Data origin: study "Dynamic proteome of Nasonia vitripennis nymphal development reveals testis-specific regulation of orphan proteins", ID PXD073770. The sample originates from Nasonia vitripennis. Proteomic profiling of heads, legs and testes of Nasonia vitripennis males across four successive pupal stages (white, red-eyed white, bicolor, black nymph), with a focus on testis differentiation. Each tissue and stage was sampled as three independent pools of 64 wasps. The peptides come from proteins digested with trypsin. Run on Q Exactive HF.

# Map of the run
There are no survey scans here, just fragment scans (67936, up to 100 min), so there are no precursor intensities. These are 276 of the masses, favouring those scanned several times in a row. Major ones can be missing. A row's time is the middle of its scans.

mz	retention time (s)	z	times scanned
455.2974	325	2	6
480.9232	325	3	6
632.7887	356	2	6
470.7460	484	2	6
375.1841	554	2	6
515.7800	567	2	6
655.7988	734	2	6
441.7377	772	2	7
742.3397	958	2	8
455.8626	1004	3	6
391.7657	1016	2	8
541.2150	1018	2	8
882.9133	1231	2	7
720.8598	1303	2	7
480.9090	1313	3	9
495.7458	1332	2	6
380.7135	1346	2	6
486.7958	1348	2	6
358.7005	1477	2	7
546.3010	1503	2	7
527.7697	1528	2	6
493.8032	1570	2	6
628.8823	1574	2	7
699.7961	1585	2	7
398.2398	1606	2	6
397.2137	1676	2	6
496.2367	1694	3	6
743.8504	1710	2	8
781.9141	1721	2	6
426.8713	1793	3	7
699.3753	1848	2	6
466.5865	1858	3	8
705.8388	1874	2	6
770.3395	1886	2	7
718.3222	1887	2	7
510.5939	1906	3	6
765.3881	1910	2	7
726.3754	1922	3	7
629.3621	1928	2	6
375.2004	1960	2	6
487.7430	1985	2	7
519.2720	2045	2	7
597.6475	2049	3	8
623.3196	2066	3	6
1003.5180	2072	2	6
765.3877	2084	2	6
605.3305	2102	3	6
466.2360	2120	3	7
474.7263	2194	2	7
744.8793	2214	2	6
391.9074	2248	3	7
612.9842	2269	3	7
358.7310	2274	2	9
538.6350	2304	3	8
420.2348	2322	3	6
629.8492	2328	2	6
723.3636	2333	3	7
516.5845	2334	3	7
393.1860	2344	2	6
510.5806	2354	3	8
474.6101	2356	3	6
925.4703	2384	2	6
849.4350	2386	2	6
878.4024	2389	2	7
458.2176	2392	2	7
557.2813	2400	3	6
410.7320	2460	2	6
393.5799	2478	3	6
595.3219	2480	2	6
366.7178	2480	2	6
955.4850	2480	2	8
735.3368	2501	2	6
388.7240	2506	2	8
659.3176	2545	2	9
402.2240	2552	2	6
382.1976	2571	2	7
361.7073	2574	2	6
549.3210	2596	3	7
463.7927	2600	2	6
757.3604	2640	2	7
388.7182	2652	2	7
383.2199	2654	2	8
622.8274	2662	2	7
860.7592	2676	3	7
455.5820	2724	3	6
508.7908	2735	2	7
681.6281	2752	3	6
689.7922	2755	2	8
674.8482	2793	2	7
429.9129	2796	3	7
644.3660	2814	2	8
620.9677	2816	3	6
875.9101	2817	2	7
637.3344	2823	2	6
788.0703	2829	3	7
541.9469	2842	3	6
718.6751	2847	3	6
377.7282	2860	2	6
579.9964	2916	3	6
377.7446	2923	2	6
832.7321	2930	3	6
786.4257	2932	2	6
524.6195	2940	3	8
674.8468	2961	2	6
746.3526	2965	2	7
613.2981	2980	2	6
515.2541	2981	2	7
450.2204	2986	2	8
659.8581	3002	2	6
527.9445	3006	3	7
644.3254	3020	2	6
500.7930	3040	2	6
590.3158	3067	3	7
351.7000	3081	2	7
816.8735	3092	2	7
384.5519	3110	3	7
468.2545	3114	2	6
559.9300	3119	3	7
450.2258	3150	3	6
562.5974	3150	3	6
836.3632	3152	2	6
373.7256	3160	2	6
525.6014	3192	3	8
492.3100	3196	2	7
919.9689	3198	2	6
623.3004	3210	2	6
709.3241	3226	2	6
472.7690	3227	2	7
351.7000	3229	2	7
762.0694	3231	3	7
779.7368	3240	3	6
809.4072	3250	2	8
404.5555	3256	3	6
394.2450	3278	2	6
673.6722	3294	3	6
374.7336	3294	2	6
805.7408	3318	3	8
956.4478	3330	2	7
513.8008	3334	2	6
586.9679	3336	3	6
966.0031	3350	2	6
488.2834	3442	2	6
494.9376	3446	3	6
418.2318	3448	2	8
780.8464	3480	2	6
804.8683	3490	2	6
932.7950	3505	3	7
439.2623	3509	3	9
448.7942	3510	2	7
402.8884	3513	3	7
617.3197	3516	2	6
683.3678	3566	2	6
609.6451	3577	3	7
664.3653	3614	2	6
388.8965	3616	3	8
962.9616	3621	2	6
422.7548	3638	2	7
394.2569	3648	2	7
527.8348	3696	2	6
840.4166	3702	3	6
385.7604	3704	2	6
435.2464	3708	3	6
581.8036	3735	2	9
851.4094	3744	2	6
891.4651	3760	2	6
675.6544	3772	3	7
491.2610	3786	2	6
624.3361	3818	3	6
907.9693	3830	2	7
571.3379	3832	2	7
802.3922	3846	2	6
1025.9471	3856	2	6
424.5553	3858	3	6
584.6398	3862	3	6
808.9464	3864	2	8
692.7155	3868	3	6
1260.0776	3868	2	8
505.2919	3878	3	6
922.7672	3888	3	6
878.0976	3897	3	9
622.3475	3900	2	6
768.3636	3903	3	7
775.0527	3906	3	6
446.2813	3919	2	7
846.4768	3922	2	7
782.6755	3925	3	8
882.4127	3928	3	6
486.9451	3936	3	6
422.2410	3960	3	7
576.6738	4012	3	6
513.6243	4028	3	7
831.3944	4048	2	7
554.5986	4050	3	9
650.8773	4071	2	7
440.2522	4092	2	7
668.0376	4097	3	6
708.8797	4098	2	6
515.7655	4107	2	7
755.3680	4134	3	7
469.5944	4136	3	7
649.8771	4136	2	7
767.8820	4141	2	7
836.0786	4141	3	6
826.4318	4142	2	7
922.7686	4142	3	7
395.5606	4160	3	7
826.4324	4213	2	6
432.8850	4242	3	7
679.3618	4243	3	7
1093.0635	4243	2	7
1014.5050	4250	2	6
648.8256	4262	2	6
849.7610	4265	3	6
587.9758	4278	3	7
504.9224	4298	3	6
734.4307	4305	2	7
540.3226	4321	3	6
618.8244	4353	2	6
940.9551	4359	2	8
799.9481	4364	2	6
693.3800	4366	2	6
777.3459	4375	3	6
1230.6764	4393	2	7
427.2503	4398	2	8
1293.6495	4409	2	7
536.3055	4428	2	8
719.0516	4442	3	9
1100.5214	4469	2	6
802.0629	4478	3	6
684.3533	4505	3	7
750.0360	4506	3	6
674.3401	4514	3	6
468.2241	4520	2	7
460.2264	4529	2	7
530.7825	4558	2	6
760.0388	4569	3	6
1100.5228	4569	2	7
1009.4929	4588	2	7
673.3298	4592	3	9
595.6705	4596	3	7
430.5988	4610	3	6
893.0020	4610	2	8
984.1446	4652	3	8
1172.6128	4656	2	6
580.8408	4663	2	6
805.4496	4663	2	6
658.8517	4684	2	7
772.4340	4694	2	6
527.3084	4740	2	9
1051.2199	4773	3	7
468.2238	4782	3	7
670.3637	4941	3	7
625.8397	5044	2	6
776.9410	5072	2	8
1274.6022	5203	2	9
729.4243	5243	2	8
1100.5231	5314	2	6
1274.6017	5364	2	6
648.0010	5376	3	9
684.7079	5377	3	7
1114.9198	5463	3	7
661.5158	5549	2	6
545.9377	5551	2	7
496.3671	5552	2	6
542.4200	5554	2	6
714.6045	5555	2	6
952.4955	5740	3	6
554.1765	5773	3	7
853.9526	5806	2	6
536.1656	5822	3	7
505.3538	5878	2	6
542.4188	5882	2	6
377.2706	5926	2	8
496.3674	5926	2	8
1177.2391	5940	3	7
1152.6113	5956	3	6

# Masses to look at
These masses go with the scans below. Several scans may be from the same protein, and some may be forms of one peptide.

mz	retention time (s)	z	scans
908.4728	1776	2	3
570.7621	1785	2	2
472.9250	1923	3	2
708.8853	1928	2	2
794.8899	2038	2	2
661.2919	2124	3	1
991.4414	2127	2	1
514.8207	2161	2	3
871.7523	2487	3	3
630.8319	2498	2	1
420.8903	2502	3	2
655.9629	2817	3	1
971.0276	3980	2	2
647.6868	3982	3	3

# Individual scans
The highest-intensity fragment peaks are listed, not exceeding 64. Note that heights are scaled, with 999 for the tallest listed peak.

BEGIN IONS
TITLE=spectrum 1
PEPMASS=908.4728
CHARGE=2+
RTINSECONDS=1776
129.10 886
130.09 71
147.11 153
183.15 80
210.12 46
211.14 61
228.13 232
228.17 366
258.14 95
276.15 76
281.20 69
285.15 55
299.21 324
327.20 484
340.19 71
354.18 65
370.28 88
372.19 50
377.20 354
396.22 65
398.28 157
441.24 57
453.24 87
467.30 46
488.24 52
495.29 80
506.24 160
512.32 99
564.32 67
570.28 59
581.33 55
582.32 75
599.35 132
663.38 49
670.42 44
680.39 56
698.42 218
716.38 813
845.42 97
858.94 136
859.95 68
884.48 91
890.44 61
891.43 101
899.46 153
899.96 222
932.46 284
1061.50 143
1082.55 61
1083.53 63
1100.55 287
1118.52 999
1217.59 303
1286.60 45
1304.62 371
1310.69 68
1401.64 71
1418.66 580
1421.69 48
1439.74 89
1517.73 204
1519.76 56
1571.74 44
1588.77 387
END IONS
Ions assigned: 147.11 y1 +K; 276.15 y2 +E; 377.20 y3 +T; 506.24 y4 +E; 716.38 y6 +PL; 845.42 y7 +E; 932.46 y8 +S; 1061.50 y9 +E; 1118.52 y10 +G; 1217.59 y11 +V; 1304.62 y12 +S; 1418.66 y13 +N; 1517.73 y14 +V; 1588.77 y15 +A; 858.94 y16(2+) +K; 228.17 b2 +VK; 299.21 b3 +A; 398.28 b4 +V; 512.32 b5 +N; 599.35 b6 +S; 698.42 b7 +V; 884.48 b9 +GE; 1100.55 b11 +SE; 1310.69 b13 +PL; 1439.74 b14 +E; 129.10 y1-H2O; 130.09 y1-NH3; 258.14 y2-H2O; 488.24 y4-H2O; 1286.60 y12-H2O; 1401.64 y13-NH3; 1571.74 y15-NH3; 211.14 b2-NH3; 281.20 b3-H2O; 495.29 b5-NH3; 581.33 b6-H2O; 582.32 b6-NH3; 1082.55 b11-H2O; 1083.53 b11-NH3; 370.28 a4; 670.42 a7; 899.46 precursor-H2O(2+); 899.96 precursor-NH3(2+); 285.15 internal AVN; 340.19 internal EPL; 372.19 internal AVNS; 570.28 internal PLETE
Hits: {"VKAVNSVGESEPLETEK": "secure"}
Protein: non-specific serine/threonine protein kinase (A0A7M7T6N7)

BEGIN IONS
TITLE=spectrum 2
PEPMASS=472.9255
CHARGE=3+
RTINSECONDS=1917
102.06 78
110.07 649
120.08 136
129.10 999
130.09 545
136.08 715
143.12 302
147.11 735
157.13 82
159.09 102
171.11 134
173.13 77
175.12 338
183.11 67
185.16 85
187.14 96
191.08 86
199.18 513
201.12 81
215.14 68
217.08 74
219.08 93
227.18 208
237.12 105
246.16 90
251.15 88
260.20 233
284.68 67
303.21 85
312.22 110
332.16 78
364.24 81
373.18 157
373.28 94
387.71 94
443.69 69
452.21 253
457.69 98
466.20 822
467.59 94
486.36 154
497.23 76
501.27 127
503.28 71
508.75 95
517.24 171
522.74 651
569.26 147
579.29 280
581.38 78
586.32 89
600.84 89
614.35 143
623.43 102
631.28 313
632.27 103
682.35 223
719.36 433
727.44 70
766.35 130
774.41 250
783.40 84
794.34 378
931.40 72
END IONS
Ions assigned: 147.11 y1 +K; 260.20 y2 +L; 373.28 y3 +L; 187.14 y3(2+); 486.36 y4 +L; 312.22 y5(2+) +H; 373.18 b3 +RTD; 517.24 b5 +SG; 631.28 b6 +N; 794.34 b7 +Y; 931.40 b8 +H; 466.20 b8(2+); 522.74 b9(2+) +L; 579.29 b10(2+) +L; 129.10 y1-H2O; 130.09 y1-NH3; 457.69 b8-NH3(2+); 766.35 a7; 199.18 internal LL-CO; 217.08 internal TD; 227.18 internal LL; 251.15 internal HL; 364.24 internal HLL; 110.07 imm(H); 136.08 imm(Y)
Hits: {"RTDSGNYHLLLK": "secure"}
Protein: non-specific serine/threonine protein kinase (A0A7M7T6N7)

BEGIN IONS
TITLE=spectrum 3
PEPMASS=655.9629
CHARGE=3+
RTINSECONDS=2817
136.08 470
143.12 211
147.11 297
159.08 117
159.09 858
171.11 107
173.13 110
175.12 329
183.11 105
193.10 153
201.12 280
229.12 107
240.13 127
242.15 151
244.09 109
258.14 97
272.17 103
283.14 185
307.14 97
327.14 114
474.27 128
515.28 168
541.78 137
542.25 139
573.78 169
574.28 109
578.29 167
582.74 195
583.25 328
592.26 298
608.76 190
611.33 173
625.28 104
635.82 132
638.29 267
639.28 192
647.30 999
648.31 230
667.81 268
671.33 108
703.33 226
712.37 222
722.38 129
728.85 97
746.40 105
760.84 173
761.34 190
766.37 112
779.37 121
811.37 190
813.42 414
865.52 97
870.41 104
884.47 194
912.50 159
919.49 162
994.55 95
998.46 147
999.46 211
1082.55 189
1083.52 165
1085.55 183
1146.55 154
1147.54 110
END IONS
Ions assigned: 175.12 y1 +R; 474.27 y4 +EVA; 611.33 y5 +H; 712.37 y6 +T; 813.42 y7 +T; 1146.55 y10 +SM[Oxidation]V; 573.78 y10(2+); 667.81 y12(2+) +GM; 703.33 y13(2+) +A; 760.84 y14(2+) +D; 811.37 y15(2+) +T; 159.08 b2 +GT; 541.78 y10-CH4SO(2+); 635.82 y12-CH4SO(2+); 671.33 y13-CH4SO(2+); 728.85 y14-CH4SO(2+); 779.37 y15-CH4SO(2+); 327.14 b3-H2O; 244.09 internal DAG; 159.09 imm(W); 761.34 y14(2+) iso1
Hits: {"GTWTDAGMSM[Oxidation]VTTHEVAR": "secure"}
Protein: non-specific serine/threonine protein kinase (A0A7M7T6N7)

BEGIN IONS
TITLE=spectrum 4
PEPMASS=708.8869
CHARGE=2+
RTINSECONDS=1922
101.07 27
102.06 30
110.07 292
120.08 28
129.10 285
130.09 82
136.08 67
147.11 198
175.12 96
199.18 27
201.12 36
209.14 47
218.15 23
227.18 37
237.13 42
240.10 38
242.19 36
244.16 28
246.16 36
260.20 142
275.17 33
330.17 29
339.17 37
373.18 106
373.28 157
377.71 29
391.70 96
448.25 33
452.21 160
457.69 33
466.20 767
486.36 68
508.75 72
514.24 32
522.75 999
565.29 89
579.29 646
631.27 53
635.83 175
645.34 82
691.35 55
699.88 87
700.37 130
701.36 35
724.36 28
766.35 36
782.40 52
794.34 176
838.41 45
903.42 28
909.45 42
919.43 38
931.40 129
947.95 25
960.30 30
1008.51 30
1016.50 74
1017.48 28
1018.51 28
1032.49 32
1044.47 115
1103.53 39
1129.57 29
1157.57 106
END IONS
The same neutral mass as scan 2, in a different charge state and at about the same time. Recurring here: scan 2's b8, b8(2+), b9(2+), b10(2+), y1, y2, y3 and y4.
Ions assigned: 147.11 y1 +K; 260.20 y2 +L; 373.28 y3 +L; 486.36 y4 +L; 373.18 b3 +RTD; 631.27 b6 +SGN; 794.34 b7 +Y; 931.40 b8 +H; 466.20 b8(2+); 522.75 b9(2+) +L; 1157.57 b10 +L; 579.29 b10(2+); 635.83 b11(2+) +L; 129.10 y1-H2O; 130.09 y1-NH3; 242.19 y2-H2O; 457.69 b8-NH3(2+); 514.24 b9-NH3(2+); 766.35 a7; 1129.57 a10; 699.88 precursor-H2O(2+); 700.37 precursor-NH3(2+); 199.18 internal LL-CO; 227.18 internal LL; 110.07 imm(H); 136.08 imm(Y)
Hits: {"RTDSGNYHLLLK": "secure"}
Protein: non-specific serine/threonine protein kinase (A0A7M7T6N7)

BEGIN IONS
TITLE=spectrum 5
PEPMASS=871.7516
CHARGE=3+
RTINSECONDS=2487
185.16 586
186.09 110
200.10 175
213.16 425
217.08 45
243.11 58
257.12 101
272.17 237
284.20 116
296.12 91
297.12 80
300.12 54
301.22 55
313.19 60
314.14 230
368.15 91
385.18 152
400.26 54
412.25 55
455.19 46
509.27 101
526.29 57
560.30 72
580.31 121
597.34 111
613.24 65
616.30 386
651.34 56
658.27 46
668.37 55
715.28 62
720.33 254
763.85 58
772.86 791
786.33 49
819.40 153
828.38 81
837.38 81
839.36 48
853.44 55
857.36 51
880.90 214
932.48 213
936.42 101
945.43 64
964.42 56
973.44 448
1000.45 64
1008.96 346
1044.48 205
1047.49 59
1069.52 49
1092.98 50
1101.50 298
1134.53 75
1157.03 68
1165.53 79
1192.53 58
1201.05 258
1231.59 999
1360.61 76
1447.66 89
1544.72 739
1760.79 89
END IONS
Ions assigned: 272.17 y2 +PR; 400.26 y3 +K; 560.30 y4 +C[Carbamidomethyl]; 720.33 y5 +C[Carbamidomethyl]; 819.40 y6 +V; 932.48 y7 +L; 1047.49 y8 +D; 1134.53 y9 +S; 1231.59 y10 +P; 616.30 y10(2+); 1360.61 y11 +E; 1447.66 y12 +S; 1544.72 y13 +P; 772.86 y13(2+); 837.38 y14(2+) +E; 1760.79 y15 +S; 880.90 y15(2+); 973.44 y17(2+) +GQ; 1008.96 y18(2+) +A; 1044.48 y19(2+) +A; 1101.50 y20(2+) +N; 1165.53 y21(2+) +Q; 1201.05 y22(2+) +A; 213.16 b2 +VI; 284.20 b3 +A; 412.25 b4 +Q; 526.29 b5 +N; 597.34 b6 +A; 668.37 b7 +A; 853.44 b9 +GQ; 1069.52 b11 +SE; 763.85 y13-H2O(2+); 828.38 y14-H2O(2+); 936.42 y16-NH3(2+); 964.42 y17-H2O(2+); 1000.45 y18-NH3(2+); 1092.98 y20-NH3(2+); 1157.03 y21-NH3(2+); 1192.53 y22-NH3(2+); 509.27 b5-NH3; 580.31 b6-NH3; 651.34 b7-NH3; 185.16 a2; 186.09 internal NA; 200.10 internal AQ; 217.08 internal SE; 243.11 internal QN; 257.12 internal NAA; 300.12 internal PSD; 313.19 internal IAQ; 385.18 internal AQNA; 613.24 internal PSEPSD
Hits: {"VIAQNAAGQSEPSEPSDLVC[Carbamidomethyl]C[Carbamidomethyl]KPR": "secure"}
Protein: non-specific serine/threonine protein kinase (A0A7M7T6N7)

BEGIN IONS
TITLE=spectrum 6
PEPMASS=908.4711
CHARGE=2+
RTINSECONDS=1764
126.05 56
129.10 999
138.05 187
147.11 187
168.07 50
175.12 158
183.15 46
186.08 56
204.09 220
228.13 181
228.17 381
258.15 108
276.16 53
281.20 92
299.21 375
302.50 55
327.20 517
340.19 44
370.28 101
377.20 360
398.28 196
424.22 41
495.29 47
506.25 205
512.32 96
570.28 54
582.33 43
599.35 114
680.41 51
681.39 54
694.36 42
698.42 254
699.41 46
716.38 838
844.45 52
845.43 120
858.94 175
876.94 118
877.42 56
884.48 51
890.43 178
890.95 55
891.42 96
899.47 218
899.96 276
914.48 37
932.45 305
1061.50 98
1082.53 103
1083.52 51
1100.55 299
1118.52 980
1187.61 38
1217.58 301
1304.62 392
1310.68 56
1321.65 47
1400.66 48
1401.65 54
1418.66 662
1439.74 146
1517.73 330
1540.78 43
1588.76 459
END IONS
The same precursor as scan 1 and at about the same time. Shared peaks include scan 1's y9, y10, y11, y12, y13, y14, y15 and y16(2+).
Ions assigned: 147.11 y1 +K; 276.16 y2 +E; 377.20 y3 +T; 506.25 y4 +E; 716.38 y6 +PL; 845.43 y7 +E; 932.45 y8 +S; 1061.50 y9 +E; 1118.52 y10 +G; 1217.58 y11 +V; 1304.62 y12 +S; 1418.66 y13 +N; 1517.73 y14 +V; 1588.76 y15 +A; 858.94 y16(2+) +K; 228.17 b2 +VK; 299.21 b3 +A; 398.28 b4 +V; 512.32 b5 +N; 599.35 b6 +S; 698.42 b7 +V; 884.48 b9 +GE; 1100.55 b11 +SE; 1310.68 b13 +PL; 1439.74 b14 +E; 1540.78 b15 +T; 129.10 y1-H2O; 258.15 y2-H2O; 1400.66 y13-H2O; 1401.65 y13-NH3; 281.20 b3-H2O; 495.29 b5-NH3; 582.33 b6-NH3; 680.41 b7-H2O; 681.39 b7-NH3; 1082.53 b11-H2O; 1083.52 b11-NH3; 370.28 a4; 899.47 precursor-H2O(2+); 899.96 precursor-NH3(2+); 340.19 internal EPL; 570.28 internal PLETE
Hits: {"VKAVNSVGESEPLETEK": "secure"}
Protein: non-specific serine/threonine protein kinase (A0A7M7T6N7)

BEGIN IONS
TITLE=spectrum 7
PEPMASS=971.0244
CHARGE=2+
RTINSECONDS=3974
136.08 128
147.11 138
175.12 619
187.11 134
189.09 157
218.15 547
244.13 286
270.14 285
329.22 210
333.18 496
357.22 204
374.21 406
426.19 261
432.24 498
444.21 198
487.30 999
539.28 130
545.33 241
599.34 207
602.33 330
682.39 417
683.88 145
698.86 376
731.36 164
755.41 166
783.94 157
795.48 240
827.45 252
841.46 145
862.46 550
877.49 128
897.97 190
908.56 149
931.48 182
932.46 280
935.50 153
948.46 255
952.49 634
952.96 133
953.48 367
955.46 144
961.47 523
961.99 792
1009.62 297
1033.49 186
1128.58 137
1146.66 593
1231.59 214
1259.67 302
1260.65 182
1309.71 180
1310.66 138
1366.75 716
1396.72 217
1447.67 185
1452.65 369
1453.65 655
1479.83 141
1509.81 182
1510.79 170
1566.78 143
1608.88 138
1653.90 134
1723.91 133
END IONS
Ions assigned: 147.11 y1 +K; 218.15 y2 +A; 333.18 y3 +D; 432.24 y4 +V; 545.33 y5 +I; 682.39 y6 +H; 795.48 y7 +L; 908.56 y8 +I; 1009.62 y9 +T; 1146.66 y10 +H; 1309.71 y11 +Y; 1366.75 y12 +G; 683.88 y12(2+); 1479.83 y13 +I; 783.94 y14(2+) +S; 1653.90 y15 +S; 827.45 y15(2+); 189.09 b2 +TS; 932.46 b9; 1033.49 b10 +T; 1259.67 b12 +IL; 1396.72 b13 +H; 698.86 b13(2+); 1509.81 b14 +I; 755.41 b14(2+); 1608.88 b15 +V; 1723.91 b16 +D; 862.46 b16(2+); 897.97 b17(2+) +A; 270.14 b3-H2O; 444.21 b5-H2O; 1128.58 b11-H2O; 187.11 internal SV; 136.08 imm(Y)
Hits: {"TSVSSIGYHTILHIVDAK": "secure"}
Protein: non-specific serine/threonine protein kinase (A0A7M7T6N7)

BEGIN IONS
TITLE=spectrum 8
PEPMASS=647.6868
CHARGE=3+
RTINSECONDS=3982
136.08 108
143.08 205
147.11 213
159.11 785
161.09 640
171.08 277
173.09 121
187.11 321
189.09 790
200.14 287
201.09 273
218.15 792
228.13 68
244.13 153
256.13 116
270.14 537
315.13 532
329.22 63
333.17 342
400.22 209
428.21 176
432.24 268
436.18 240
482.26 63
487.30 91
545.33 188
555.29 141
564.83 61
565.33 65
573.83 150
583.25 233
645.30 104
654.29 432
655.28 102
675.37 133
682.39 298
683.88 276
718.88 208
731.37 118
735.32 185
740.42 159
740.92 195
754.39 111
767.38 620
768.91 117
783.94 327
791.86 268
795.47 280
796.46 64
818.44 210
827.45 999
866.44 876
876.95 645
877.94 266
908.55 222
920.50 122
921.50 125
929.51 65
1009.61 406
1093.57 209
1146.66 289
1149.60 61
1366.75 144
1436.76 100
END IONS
Same neutral mass as scan 7, at another charge and at about the same time. Recurring here: that scan's y7, y8, y9, y10, y12, y12(2+), y14(2+) and y15(2+).
Ions assigned: 147.11 y1 +K; 218.15 y2 +A; 333.17 y3 +D; 432.24 y4 +V; 545.33 y5 +I; 682.39 y6 +H; 795.47 y7 +L; 908.55 y8 +I; 1009.61 y9 +T; 1146.66 y10 +H; 573.83 y10(2+); 1366.75 y12 +GY; 683.88 y12(2+); 740.42 y13(2+) +I; 783.94 y14(2+) +S; 827.45 y15(2+) +S; 920.50 y17(2+) +SV; 189.09 b2 +TS; 200.14 y2-H2O; 564.83 y10-H2O(2+); 675.37 y12-NH3(2+); 818.44 y15-H2O(2+); 171.08 b2-H2O; 270.14 b3-H2O; 161.09 a2; 159.11 internal SV-CO; 187.11 internal SV; 136.08 imm(Y); 565.33 y10-H2O(2+) iso1; 740.92 y13(2+) iso1
Hits: {"TSVSSIGYHTILHIVDAK": "secure"}
Protein: non-specific serine/threonine protein kinase (A0A7M7T6N7)

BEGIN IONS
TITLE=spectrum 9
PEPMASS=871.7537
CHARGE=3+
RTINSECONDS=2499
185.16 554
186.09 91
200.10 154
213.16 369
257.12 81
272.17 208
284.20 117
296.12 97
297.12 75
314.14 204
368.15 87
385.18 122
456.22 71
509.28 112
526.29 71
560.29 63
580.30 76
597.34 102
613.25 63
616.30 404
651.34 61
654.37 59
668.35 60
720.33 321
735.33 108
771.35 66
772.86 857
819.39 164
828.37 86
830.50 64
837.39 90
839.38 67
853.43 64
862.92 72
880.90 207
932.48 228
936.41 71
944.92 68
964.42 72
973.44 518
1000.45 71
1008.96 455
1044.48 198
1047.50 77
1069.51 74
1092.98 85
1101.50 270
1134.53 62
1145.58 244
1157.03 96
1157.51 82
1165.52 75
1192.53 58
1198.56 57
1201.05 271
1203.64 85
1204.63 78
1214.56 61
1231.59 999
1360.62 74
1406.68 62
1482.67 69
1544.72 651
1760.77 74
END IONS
The same precursor as scan 5 and at about the same time. Shared peaks include scan 5's y15, y15(2+), y17(2+), y18(2+), y19(2+), y20(2+), y21(2+) and y22(2+).
Ions assigned: 272.17 y2 +PR; 560.29 y4 +C[Carbamidomethyl]K; 720.33 y5 +C[Carbamidomethyl]; 819.39 y6 +V; 932.48 y7 +L; 1047.50 y8 +D; 1134.53 y9 +S; 1231.59 y10 +P; 616.30 y10(2+); 1360.62 y11 +E; 1544.72 y13 +PS; 772.86 y13(2+); 837.39 y14(2+) +E; 1760.77 y15 +S; 880.90 y15(2+); 944.92 y16(2+) +Q; 973.44 y17(2+) +G; 1008.96 y18(2+) +A; 1044.48 y19(2+) +A; 1101.50 y20(2+) +N; 1165.52 y21(2+) +Q; 1201.05 y22(2+) +A; 213.16 b2 +VI; 284.20 b3 +A; 526.29 b5 +QN; 597.34 b6 +A; 1069.51 b11; 1214.56 y10-NH3; 828.37 y14-H2O(2+); 936.41 y16-NH3(2+); 964.42 y17-H2O(2+); 1000.45 y18-NH3(2+); 1092.98 y20-NH3(2+); 1157.03 y21-NH3(2+); 1192.53 y22-NH3(2+); 509.28 b5-NH3; 580.30 b6-NH3; 651.34 b7-NH3; 185.16 a2; 186.09 internal NA; 200.10 internal AQ; 257.12 internal NAA; 385.18 internal AQNA; 613.25 internal PSEPSD
Hits: {"VIAQNAAGQSEPSEPSDLVC[Carbamidomethyl]C[Carbamidomethyl]KPR": "secure"}
Protein: non-specific serine/threonine protein kinase (A0A7M7T6N7)

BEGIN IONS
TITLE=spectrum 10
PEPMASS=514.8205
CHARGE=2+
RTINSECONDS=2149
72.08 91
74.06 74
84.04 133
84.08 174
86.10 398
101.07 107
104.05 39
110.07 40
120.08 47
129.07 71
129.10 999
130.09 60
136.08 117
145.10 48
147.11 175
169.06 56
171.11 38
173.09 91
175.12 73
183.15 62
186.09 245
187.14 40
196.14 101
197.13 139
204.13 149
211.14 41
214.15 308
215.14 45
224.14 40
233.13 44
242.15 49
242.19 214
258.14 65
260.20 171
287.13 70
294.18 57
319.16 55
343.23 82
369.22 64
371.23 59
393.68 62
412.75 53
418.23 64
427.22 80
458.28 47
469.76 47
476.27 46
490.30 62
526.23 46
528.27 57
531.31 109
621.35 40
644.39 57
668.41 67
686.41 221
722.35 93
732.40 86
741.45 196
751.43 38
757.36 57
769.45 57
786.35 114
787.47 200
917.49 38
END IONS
Ions assigned: 147.11 y1 +K; 260.20 y2 +I; 476.27 y4 +TD; 686.41 y6 +PL; 787.47 y7 +T; 458.28 y8(2+) +K; 242.19 b2 +IK; 343.23 b3 +T; 769.45 b7; 129.10 y1-H2O; 130.09 y1-NH3; 751.43 b7-H2O; 741.45 a7; 427.22 internal PLTD; 74.06 imm(T); 84.08 imm(K-NH3); 86.10 imm(L/I)
Hits: {"IKTPLTDIK": "secure"}
Protein: non-specific serine/threonine protein kinase (A0A7M7T6N7)

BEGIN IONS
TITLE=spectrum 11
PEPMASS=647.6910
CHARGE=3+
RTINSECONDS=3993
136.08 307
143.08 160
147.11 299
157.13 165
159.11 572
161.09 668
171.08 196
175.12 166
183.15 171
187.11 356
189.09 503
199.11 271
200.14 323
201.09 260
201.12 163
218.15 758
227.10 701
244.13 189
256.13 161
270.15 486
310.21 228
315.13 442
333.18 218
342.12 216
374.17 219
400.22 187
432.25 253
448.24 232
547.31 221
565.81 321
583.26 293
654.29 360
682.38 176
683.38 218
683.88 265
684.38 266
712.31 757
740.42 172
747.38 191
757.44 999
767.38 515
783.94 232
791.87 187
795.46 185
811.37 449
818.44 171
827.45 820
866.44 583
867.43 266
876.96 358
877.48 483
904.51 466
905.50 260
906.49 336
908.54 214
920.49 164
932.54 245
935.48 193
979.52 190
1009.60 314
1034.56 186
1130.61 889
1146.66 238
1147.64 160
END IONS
The same precursor as scan 8 and at about the same time. The peaks in common include that scan's y7, y9, y10, y12(2+), y13(2+), y14(2+), y15(2+) and y17(2+).
Ions assigned: 147.11 y1 +K; 218.15 y2 +A; 333.18 y3 +D; 432.25 y4 +V; 682.38 y6 +HI; 795.46 y7 +L; 1009.60 y9 +TI; 1146.66 y10 +H; 683.88 y12(2+) +GY; 740.42 y13(2+) +I; 783.94 y14(2+) +S; 827.45 y15(2+) +S; 920.49 y17(2+) +SV; 189.09 b2 +TS; 200.14 y2-H2O; 201.12 y2-NH3; 818.44 y15-H2O(2+); 171.08 b2-H2O; 270.15 b3-H2O; 161.09 a2; 136.08 imm(Y)
Hits: {"TSVSSIGYHTILHIVDAK": "probable"}
Protein: non-specific serine/threonine protein kinase (A0A7M7T6N7)
Another precursor seems to contribute: GHM[Oxidation]IQEVPEFPLVVSDK (3+, m/z 647.66): 342.12 b3; 448.24 y4; 547.31 y5; 583.26 b5; 712.31 b6; 757.44 y7; 811.37 b7; 904.51 y8; 1130.61 y10

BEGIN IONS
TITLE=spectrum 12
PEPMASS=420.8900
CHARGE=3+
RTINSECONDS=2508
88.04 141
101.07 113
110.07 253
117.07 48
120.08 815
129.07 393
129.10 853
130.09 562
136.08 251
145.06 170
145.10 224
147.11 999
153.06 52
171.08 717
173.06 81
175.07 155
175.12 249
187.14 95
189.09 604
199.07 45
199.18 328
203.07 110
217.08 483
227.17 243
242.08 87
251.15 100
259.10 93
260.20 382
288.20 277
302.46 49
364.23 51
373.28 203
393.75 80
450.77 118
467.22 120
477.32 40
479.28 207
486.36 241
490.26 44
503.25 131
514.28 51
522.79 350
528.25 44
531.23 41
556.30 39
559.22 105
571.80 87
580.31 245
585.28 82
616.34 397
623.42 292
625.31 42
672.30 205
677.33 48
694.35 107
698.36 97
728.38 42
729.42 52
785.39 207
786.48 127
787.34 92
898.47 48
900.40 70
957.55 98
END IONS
Relative to scan 2, this peptide measures about 156.11 Da lighter. The peaks in common include that scan's y1, y2, y3, y3(2+) and y4. Moved by the same mass: scan 2's b3 to 217.08 (b2 here).
Ions assigned: 147.11 y1 +K; 260.20 y2 +L; 373.28 y3 +L; 187.14 y3(2+); 486.36 y4 +L; 623.42 y5 +H; 786.48 y6 +Y; 393.75 y6(2+); 450.77 y7(2+) +N; 957.55 y8 +G; 479.28 y8(2+); 522.79 y9(2+) +S; 580.31 y10(2+) +D; 217.08 b2 +TD; 129.10 y1-H2O; 130.09 y1-NH3; 514.28 y9-NH3(2+); 571.80 y10-NH3(2+); 199.07 b2-H2O; 189.09 a2; 117.07 internal SG-CO; 145.06 internal SG; 175.07 internal DS-CO; 199.18 internal LL-CO; 203.07 internal DS; 227.17 internal LL; 251.15 internal HL; 259.10 internal SGN; 364.23 internal HLL; 477.32 internal HLLL; 528.25 internal NYHL; 88.04 imm(D); 110.07 imm(H); 136.08 imm(Y)
Hits: {"TDSGNYHLLLK": "secure"}
Protein: non-specific serine/threonine protein kinase (A0A7M7T6N7)

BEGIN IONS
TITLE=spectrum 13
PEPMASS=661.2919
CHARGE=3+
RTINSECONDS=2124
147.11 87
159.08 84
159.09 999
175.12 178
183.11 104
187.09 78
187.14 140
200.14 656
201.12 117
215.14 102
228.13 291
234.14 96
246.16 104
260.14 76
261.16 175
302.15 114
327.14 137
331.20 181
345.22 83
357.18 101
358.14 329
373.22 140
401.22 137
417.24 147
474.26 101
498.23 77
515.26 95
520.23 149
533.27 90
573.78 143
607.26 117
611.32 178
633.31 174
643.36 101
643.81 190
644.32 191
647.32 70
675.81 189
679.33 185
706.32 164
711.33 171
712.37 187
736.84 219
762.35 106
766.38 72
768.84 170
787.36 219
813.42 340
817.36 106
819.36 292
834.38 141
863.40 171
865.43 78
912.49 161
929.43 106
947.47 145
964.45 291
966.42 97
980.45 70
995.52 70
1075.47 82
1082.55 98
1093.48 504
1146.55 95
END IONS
Compared with scan 3, the neutral mass is about 15.99 Da heavier. Shared peaks include scan 3's b2, y1, y4, y5, y6, y7, y10 and y10(2+). Moved by the same mass, divided by the ion's charge: scan 3's y12(2+) to 675.81, y13(2+) to 711.33, y14(2+) to 768.84, y15(2+) to 819.36.
Ions assigned: 175.12 y1 +R; 246.16 y2 +A; 345.22 y3 +V; 474.26 y4 +E; 611.32 y5 +H; 712.37 y6 +T; 813.42 y7 +T; 912.49 y8 +V; 1146.55 y10 +SM[Oxidation]; 573.78 y10(2+); 675.81 y12(2+) +GM[Oxidation]; 711.33 y13(2+) +A; 768.84 y14(2+) +D; 819.36 y15(2+) +T; 159.08 b2 +GT; 995.52 y9-CH4SO; 1082.55 y10-CH4SO; 643.81 y12-CH4SO(2+); 679.33 y13-CH4SO(2+); 736.84 y14-CH4SO(2+); 787.36 y15-CH4SO(2+); 327.14 b3-H2O; 159.09 imm(W)
Hits: {"GTWTDAGM[Oxidation]SM[Oxidation]VTTHEVAR": "probable"}
Protein: non-specific serine/threonine protein kinase (A0A7M7T6N7)
Another precursor seems to contribute: NIETTELC[Carbamidomethyl]GGAR (2+, m/z 660.82): 228.13 b2; 357.18 b3; 633.31 y6; 863.40 y8; 964.45 y9; 1075.47 b10; 1093.48 y10

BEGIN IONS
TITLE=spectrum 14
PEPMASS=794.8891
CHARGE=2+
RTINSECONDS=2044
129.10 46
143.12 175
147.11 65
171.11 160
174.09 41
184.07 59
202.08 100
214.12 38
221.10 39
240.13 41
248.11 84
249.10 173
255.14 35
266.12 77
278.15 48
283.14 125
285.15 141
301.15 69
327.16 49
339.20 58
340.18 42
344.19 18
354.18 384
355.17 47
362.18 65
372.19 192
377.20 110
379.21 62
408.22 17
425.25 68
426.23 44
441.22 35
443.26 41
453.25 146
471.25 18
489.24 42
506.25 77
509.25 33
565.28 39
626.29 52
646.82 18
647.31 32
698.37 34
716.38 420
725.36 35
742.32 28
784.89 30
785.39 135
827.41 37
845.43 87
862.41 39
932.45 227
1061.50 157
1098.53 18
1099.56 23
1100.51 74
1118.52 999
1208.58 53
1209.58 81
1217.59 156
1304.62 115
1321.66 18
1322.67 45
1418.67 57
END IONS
Against scan 6, the neutral mass is about 227.16 Da lighter. Recurring here: that scan's y6, y7, y8, y9, y10, y11, y12 and y13. Shifted by that mass: that scan's b4 to 171.11 (b2 here), b5 to 285.15 (b3 here), b6 to 372.19 (b4 here), b7 to 471.25 (b5 here).
Ions assigned: 147.11 y1 +K; 377.20 y3 +TE; 506.25 y4 +E; 716.38 y6 +PL; 845.43 y7 +E; 932.45 y8 +S; 1061.50 y9 +E; 1118.52 y10 +G; 1217.59 y11 +V; 1304.62 y12 +S; 1418.67 y13 +N; 171.11 b2 +AV; 285.15 b3 +N; 372.19 b4 +S; 471.25 b5 +V; 129.10 y1-H2O; 698.37 y6-H2O; 827.41 y7-H2O; 1100.51 y10-H2O; 354.18 b4-H2O; 453.25 b5-H2O; 143.12 a2; 344.19 a4; 443.26 a5; 174.09 internal NS-CO; 184.07 internal NS-H2O; 202.08 internal NS; 214.12 internal VN; 283.14 internal VNS-H2O; 301.15 internal VNS; 340.18 internal EPL
Hits: {"AVNSVGESEPLETEK": "secure"}
Protein: non-specific serine/threonine protein kinase (A0A7M7T6N7)
Another precursor seems to contribute: QHIFAQHVANYMK (2+, m/z 793.90): 266.12 b2; 278.15 y2; 379.21 b3; 441.22 y3; 725.36 y6; 1208.58 y10; 1321.66 y11

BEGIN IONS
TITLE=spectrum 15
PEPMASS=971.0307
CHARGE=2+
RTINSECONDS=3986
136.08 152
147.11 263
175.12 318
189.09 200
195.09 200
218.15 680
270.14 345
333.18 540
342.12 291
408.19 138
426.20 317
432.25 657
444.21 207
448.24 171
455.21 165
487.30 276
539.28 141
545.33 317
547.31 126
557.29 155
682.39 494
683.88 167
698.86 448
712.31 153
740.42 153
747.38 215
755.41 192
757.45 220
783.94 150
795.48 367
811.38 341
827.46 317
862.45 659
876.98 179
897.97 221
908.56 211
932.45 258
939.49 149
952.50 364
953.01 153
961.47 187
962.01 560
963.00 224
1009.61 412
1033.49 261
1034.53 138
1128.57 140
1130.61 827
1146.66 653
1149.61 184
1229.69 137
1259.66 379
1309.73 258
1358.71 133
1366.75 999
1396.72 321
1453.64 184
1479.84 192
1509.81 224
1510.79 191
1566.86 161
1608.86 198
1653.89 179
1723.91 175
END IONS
Same neutral mass as scan 11, at another charge and at about the same time. The peaks in common include scan 11's y6, y7, y9, y10, y12(2+), y13(2+), y14(2+) and y15(2+).
Ions assigned: 147.11 y1 +K; 218.15 y2 +A; 333.18 y3 +D; 432.25 y4 +V; 545.33 y5 +I; 682.39 y6 +H; 795.48 y7 +L; 908.56 y8 +I; 1009.61 y9 +T; 1146.66 y10 +H; 1309.73 y11 +Y; 1366.75 y12 +G; 683.88 y12(2+); 1479.84 y13 +I; 740.42 y13(2+); 1566.86 y14 +S; 783.94 y14(2+); 1653.89 y15 +S; 827.46 y15(2+); 876.98 y16(2+) +V; 189.09 b2 +TS; 932.45 b9; 1033.49 b10 +T; 1259.66 b12 +IL; 1396.72 b13 +H; 698.86 b13(2+); 1509.81 b14 +I; 755.41 b14(2+); 1608.86 b15 +V; 1723.91 b16 +D; 862.45 b16(2+); 897.97 b17(2+) +A; 270.14 b3-H2O; 444.21 b5-H2O; 557.29 b6-H2O; 1128.57 b11-H2O; 962.01 precursor-H2O(2+); 136.08 imm(Y)
Hits: {"TSVSSIGYHTILHIVDAK": "secure"}
Protein: non-specific serine/threonine protein kinase (A0A7M7T6N7)

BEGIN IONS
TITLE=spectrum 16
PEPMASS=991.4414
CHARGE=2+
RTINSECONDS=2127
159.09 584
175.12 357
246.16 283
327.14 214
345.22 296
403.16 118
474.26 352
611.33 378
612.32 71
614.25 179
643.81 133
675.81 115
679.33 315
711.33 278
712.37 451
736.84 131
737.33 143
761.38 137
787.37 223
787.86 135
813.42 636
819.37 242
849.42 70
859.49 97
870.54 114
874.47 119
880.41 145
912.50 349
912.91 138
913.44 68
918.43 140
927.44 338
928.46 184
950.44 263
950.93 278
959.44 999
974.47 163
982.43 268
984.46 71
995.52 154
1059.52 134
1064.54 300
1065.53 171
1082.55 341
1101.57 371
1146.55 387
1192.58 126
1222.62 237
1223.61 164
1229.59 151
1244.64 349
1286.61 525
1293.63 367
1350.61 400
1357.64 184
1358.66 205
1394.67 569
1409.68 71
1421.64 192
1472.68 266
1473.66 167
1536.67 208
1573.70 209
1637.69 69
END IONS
The same neutral mass as scan 13, at another charge and at about the same time. The peaks in common include that scan's y5, y6, y7, y8, y10, y12(2+), y13(2+) and y15(2+).
Ions assigned: 175.12 y1 +R; 246.16 y2 +A; 345.22 y3 +V; 474.26 y4 +E; 611.33 y5 +H; 712.37 y6 +T; 813.42 y7 +T; 912.50 y8 +V; 1059.52 y9 +M[Oxidation]; 1146.55 y10 +S; 1350.61 y12 +GM[Oxidation]; 675.81 y12(2+); 1421.64 y13 +A; 711.33 y13(2+); 1536.67 y14 +D; 819.37 y15(2+) +T; 995.52 y9-CH4SO; 1082.55 y10-CH4SO; 1229.59 y11-CH4SO; 1286.61 y12-CH4SO; 643.81 y12-CH4SO(2+); 1357.64 y13-CH4SO; 679.33 y13-CH4SO(2+); 1472.68 y14-CH4SO; 787.37 y15-CH4SO(2+); 327.14 b3-H2O; 614.25 b6-H2O; 959.44 precursor-CH4SO(2+); 982.43 precursor-H2O(2+); 403.16 internal WTD; 159.09 imm(W)
Hits: {"GTWTDAGM[Oxidation]SM[Oxidation]VTTHEVAR": "secure"}
Protein: non-specific serine/threonine protein kinase (A0A7M7T6N7)

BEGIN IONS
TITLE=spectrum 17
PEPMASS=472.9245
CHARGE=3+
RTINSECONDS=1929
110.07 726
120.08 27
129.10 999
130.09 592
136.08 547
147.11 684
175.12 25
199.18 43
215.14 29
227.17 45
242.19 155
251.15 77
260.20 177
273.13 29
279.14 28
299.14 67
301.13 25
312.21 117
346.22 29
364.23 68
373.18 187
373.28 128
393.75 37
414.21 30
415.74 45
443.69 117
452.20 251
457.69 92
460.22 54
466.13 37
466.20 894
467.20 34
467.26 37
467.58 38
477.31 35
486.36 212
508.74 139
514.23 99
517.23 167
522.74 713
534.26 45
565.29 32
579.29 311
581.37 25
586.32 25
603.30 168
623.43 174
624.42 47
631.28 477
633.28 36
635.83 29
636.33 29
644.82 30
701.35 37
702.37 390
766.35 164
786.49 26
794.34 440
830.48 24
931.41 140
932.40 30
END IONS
Same precursor as scan 2 and at about the same time. The peaks in common include that scan's b8(2+), b9(2+), b10(2+), y1, y2, y3, y4 and y5(2+).
Ions assigned: 147.11 y1 +K; 260.20 y2 +L; 373.28 y3 +L; 486.36 y4 +L; 623.43 y5 +H; 312.21 y5(2+); 786.49 y6 +Y; 393.75 y6(2+); 373.18 b3 +RTD; 460.22 b4 +S; 517.23 b5 +G; 631.28 b6 +N; 794.34 b7 +Y; 931.41 b8 +H; 466.20 b8(2+); 522.74 b9(2+) +L; 579.29 b10(2+) +L; 635.83 b11(2+) +L; 129.10 y1-H2O; 130.09 y1-NH3; 242.19 y2-H2O; 457.69 b8-NH3(2+); 514.23 b9-NH3(2+); 766.35 a7; 199.18 internal LL-CO; 227.17 internal LL; 251.15 internal HL; 273.13 internal YH-CO; 301.13 internal YH; 364.23 internal HLL; 414.21 internal YHL; 110.07 imm(H); 136.08 imm(Y); 636.33 b11(2+) iso1
Hits: {"RTDSGNYHLLLK": "secure"}
Protein: non-specific serine/threonine protein kinase (A0A7M7T6N7)

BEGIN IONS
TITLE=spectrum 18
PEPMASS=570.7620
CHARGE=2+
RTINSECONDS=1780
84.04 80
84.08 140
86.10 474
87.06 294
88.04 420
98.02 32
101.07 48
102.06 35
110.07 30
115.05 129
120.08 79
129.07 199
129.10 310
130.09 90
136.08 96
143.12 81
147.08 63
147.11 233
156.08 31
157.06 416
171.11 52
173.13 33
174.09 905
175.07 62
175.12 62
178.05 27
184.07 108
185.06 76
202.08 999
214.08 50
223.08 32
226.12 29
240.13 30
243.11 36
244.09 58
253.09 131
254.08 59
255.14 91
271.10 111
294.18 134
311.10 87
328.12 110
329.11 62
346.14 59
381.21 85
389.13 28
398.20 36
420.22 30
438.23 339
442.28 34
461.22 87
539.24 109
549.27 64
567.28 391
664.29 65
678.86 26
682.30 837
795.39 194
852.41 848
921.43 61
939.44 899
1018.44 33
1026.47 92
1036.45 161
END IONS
Ions assigned: 147.11 y1 +K; 294.18 y2 +F; 381.21 y3 +S; 438.23 y4 +G; 567.28 y5 +E; 682.30 y6 +D; 795.39 y7 +I; 398.20 y7(2+); 852.41 y8 +G; 939.44 y9 +S; 1026.47 y10 +S; 202.08 b2 +NS; 346.14 b4 +SG; 129.10 y1-H2O; 130.09 y1-NH3; 420.22 y4-H2O; 549.27 y5-H2O; 664.29 y6-H2O; 921.43 y9-H2O; 461.22 y9-H2O(2+); 184.07 b2-H2O; 185.06 b2-NH3; 271.10 b3-H2O; 328.12 b4-H2O; 329.11 b4-NH3; 87.06 a1; 174.09 a2; 143.12 internal GI-CO; 147.08 internal SS-CO; 157.06 internal SS-H2O; 171.11 internal GI; 175.07 internal SS; 389.13 internal DEGS; 84.04 imm(E-H2O); 84.08 imm(K-NH3); 86.10 imm(L/I); 88.04 imm(D); 102.06 imm(E); 120.08 imm(F)
Hits: {"NSSGIDEGSFK": "secure"}
Protein: non-specific serine/threonine protein kinase (A0A7M7T6N7)

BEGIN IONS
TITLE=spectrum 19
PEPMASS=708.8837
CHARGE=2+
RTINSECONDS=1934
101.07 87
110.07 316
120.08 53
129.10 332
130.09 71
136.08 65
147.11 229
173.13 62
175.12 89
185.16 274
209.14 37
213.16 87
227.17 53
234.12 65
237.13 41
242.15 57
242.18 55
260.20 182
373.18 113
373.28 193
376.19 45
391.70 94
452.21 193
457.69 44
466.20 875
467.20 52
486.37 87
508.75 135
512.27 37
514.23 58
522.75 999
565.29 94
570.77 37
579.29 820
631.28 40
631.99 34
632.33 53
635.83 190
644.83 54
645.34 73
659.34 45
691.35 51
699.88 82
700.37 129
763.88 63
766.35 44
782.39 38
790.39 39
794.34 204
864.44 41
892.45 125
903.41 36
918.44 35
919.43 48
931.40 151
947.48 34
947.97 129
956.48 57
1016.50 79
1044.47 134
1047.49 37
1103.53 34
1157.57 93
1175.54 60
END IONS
The same neutral mass as scan 17, in a different charge state and at about the same time. Recurring here: that scan's b8(2+), b9(2+), b10(2+), b11(2+), y1, y2, y3 and y4.
Ions assigned: 147.11 y1 +K; 260.20 y2 +L; 373.28 y3 +L; 486.37 y4 +L; 373.18 b3 +RTD; 631.28 b6 +SGN; 794.34 b7 +Y; 931.40 b8 +H; 466.20 b8(2+); 1044.47 b9 +L; 522.75 b9(2+); 1157.57 b10 +L; 579.29 b10(2+); 635.83 b11(2+) +L; 129.10 y1-H2O; 130.09 y1-NH3; 242.18 y2-H2O; 457.69 b8-NH3(2+); 514.23 b9-NH3(2+); 570.77 b10-NH3(2+); 903.41 a8; 1016.50 a9; 699.88 precursor-H2O(2+); 700.37 precursor-NH3(2+); 227.17 internal LL; 110.07 imm(H); 136.08 imm(Y)
Hits: {"RTDSGNYHLLLK": "secure"}
Protein: non-specific serine/threonine protein kinase (A0A7M7T6N7)

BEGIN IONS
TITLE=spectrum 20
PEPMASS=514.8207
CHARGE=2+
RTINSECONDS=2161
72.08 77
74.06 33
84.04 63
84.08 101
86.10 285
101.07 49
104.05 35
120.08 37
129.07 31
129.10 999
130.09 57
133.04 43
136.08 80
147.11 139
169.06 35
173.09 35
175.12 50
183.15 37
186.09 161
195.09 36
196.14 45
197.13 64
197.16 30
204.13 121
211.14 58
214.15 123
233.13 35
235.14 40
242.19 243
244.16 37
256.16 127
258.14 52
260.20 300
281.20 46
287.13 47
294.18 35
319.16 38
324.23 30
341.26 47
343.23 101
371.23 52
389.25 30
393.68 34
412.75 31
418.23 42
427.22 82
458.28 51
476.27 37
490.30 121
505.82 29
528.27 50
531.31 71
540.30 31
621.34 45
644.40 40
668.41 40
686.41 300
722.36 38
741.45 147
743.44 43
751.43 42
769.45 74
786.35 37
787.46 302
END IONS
Same precursor as scan 10 and at about the same time. Shared peaks include that scan's b3, b7, y1, y2, y4, y6, y7 and y8(2+).
Ions assigned: 147.11 y1 +K; 260.20 y2 +I; 476.27 y4 +TD; 686.41 y6 +PL; 787.46 y7 +T; 458.28 y8(2+) +K; 242.19 b2 +IK; 343.23 b3 +T; 769.45 b7; 129.10 y1-H2O; 130.09 y1-NH3; 751.43 b7-H2O; 741.45 a7; 505.82 precursor-H2O(2+); 427.22 internal PLTD; 540.30 internal PLTDI; 74.06 imm(T); 84.08 imm(K-NH3); 86.10 imm(L/I)
Hits: {"IKTPLTDIK": "secure"}
Protein: non-specific serine/threonine protein kinase (A0A7M7T6N7)

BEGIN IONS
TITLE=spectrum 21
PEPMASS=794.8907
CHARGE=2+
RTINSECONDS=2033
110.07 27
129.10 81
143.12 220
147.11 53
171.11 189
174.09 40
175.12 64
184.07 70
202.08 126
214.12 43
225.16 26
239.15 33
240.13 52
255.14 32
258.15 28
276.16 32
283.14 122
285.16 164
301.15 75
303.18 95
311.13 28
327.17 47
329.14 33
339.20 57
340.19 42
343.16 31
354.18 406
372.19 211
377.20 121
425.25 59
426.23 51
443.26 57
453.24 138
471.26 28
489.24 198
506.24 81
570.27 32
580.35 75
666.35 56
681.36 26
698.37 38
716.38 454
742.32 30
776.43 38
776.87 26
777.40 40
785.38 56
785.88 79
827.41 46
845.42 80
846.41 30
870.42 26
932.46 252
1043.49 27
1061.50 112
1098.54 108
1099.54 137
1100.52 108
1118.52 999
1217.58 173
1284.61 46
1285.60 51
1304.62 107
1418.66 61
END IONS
Same precursor as scan 14 and at about the same time. Shared peaks include scan 14's y6, y7, y8, y9, y10, y11, y12 and y13.
Ions assigned: 147.11 y1 +K; 276.16 y2 +E; 377.20 y3 +T; 506.24 y4 +E; 716.38 y6 +PL; 845.42 y7 +E; 932.46 y8 +S; 1061.50 y9 +E; 1118.52 y10 +G; 1217.58 y11 +V; 1304.62 y12 +S; 1418.66 y13 +N; 171.11 b2 +AV; 285.16 b3 +N; 372.19 b4 +S; 471.26 b5 +V; 129.10 y1-H2O; 258.15 y2-H2O; 698.37 y6-H2O; 827.41 y7-H2O; 1043.49 y9-H2O; 354.18 b4-H2O; 453.24 b5-H2O; 143.12 a2; 443.26 a5; 785.88 precursor-H2O(2+); 174.09 internal NS-CO; 184.07 internal NS-H2O; 202.08 internal NS; 214.12 internal VN; 283.14 internal VNS-H2O; 301.15 internal VNS; 340.19 internal EPL; 570.27 internal PLETE
Hits: {"AVNSVGESEPLETEK": "secure"}
Protein: non-specific serine/threonine protein kinase (A0A7M7T6N7)

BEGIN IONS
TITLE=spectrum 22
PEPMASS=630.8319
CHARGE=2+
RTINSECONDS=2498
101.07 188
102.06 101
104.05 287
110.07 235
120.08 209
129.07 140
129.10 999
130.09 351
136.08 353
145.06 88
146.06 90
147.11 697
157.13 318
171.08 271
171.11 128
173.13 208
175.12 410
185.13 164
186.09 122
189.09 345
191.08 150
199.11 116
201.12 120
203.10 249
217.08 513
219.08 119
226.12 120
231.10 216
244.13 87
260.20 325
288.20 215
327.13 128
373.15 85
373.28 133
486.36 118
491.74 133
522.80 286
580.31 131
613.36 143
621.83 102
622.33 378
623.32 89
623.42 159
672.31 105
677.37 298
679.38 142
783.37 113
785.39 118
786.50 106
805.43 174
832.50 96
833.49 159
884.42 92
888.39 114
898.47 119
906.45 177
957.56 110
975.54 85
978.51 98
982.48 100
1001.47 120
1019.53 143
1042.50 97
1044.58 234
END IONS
Same neutral mass as scan 12, in a different charge state and at about the same time. Recurring here: scan 12's y1, y2, y3, y4, y5, y8, y9(2+) and y10(2+).
Ions assigned: 147.11 y1 +K; 260.20 y2 +L; 373.28 y3 +L; 486.36 y4 +L; 623.42 y5 +H; 957.56 y8 +GNY; 1044.58 y9 +S; 522.80 y9(2+); 580.31 y10(2+) +D; 217.08 b2 +TD; 888.39 b8; 1001.47 b9 +L; 129.10 y1-H2O; 130.09 y1-NH3; 189.09 a2; 621.83 precursor-H2O(2+); 110.07 imm(H); 136.08 imm(Y)
Hits: {"TDSGNYHLLLK": "secure"}
Protein: non-specific serine/threonine protein kinase (A0A7M7T6N7)

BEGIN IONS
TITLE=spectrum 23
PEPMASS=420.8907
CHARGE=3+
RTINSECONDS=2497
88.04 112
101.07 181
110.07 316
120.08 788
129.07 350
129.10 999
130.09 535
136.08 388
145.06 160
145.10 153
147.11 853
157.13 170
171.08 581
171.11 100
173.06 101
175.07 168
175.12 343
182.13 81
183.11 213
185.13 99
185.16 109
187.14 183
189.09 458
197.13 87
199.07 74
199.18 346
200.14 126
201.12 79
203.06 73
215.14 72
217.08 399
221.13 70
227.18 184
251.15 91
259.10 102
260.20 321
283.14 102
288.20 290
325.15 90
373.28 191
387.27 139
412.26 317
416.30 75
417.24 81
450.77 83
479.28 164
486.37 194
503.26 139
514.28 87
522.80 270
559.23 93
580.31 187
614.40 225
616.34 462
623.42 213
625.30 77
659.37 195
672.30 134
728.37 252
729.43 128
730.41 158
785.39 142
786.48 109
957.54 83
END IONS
Same neutral mass as scan 22, at another charge and at about the same time. Shared peaks include scan 22's y1, y2, y3, y4, y5, y8, y9(2+) and y10(2+).
Ions assigned: 147.11 y1 +K; 260.20 y2 +L; 373.28 y3 +L; 187.14 y3(2+); 486.37 y4 +L; 623.42 y5 +H; 786.48 y6 +Y; 450.77 y7(2+) +N; 957.54 y8 +G; 479.28 y8(2+); 522.80 y9(2+) +S; 580.31 y10(2+) +D; 217.08 b2 +TD; 129.10 y1-H2O; 130.09 y1-NH3; 514.28 y9-NH3(2+); 199.07 b2-H2O; 189.09 a2; 259.10 internal SGN; 88.04 imm(D); 110.07 imm(H); 136.08 imm(Y)
Hits: {"TDSGNYHLLLK": "secure"}
Protein: non-specific serine/threonine protein kinase (A0A7M7T6N7)

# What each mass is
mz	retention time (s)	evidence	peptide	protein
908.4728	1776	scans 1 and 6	VKAVNSVGESEPLETEK	non-specific serine/threonine protein kinase (A0A7M7T6N7)
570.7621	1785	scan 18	NSSGIDEGSFK	non-specific serine/threonine protein kinase (A0A7M7T6N7)
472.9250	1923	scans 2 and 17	RTDSGNYHLLLK	non-specific serine/threonine protein kinase (A0A7M7T6N7)
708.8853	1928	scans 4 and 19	RTDSGNYHLLLK	non-specific serine/threonine protein kinase (A0A7M7T6N7)
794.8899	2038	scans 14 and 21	AVNSVGESEPLETEK	non-specific serine/threonine protein kinase (A0A7M7T6N7)
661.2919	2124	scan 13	GTWTDAGM[Oxidation]SM[Oxidation]VTTHEVAR	non-specific serine/threonine protein kinase (A0A7M7T6N7)
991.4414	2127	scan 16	GTWTDAGM[Oxidation]SM[Oxidation]VTTHEVAR	non-specific serine/threonine protein kinase (A0A7M7T6N7)
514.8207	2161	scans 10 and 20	IKTPLTDIK	non-specific serine/threonine protein kinase (A0A7M7T6N7)
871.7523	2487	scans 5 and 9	VIAQNAAGQSEPSEPSDLVC[Carbamidomethyl]C[Carbamidomethyl]KPR	non-specific serine/threonine protein kinase (A0A7M7T6N7)
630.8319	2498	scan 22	TDSGNYHLLLK	non-specific serine/threonine protein kinase (A0A7M7T6N7)
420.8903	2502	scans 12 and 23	TDSGNYHLLLK	non-specific serine/threonine protein kinase (A0A7M7T6N7)
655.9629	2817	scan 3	GTWTDAGMSM[Oxidation]VTTHEVAR	non-specific serine/threonine protein kinase (A0A7M7T6N7)
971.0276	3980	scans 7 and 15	TSVSSIGYHTILHIVDAK	non-specific serine/threonine protein kinase (A0A7M7T6N7)
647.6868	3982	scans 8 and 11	TSVSSIGYHTILHIVDAK	non-specific serine/threonine protein kinase (A0A7M7T6N7)

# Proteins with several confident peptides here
- Scans 1, 2, 3, 4, 5, 6, 7, 8, 9, 10, 11, 12, 13, 14, 15, 16, 17, 18, 19, 20, 21, 22 and 23: 9 peptides of non-specific serine/threonine protein kinase (A0A7M7T6N7). These scans cover residues 6164-6181, 6192-6208, 6293-6316, 6322-6330 and 6366-6406 of its 9453 residues.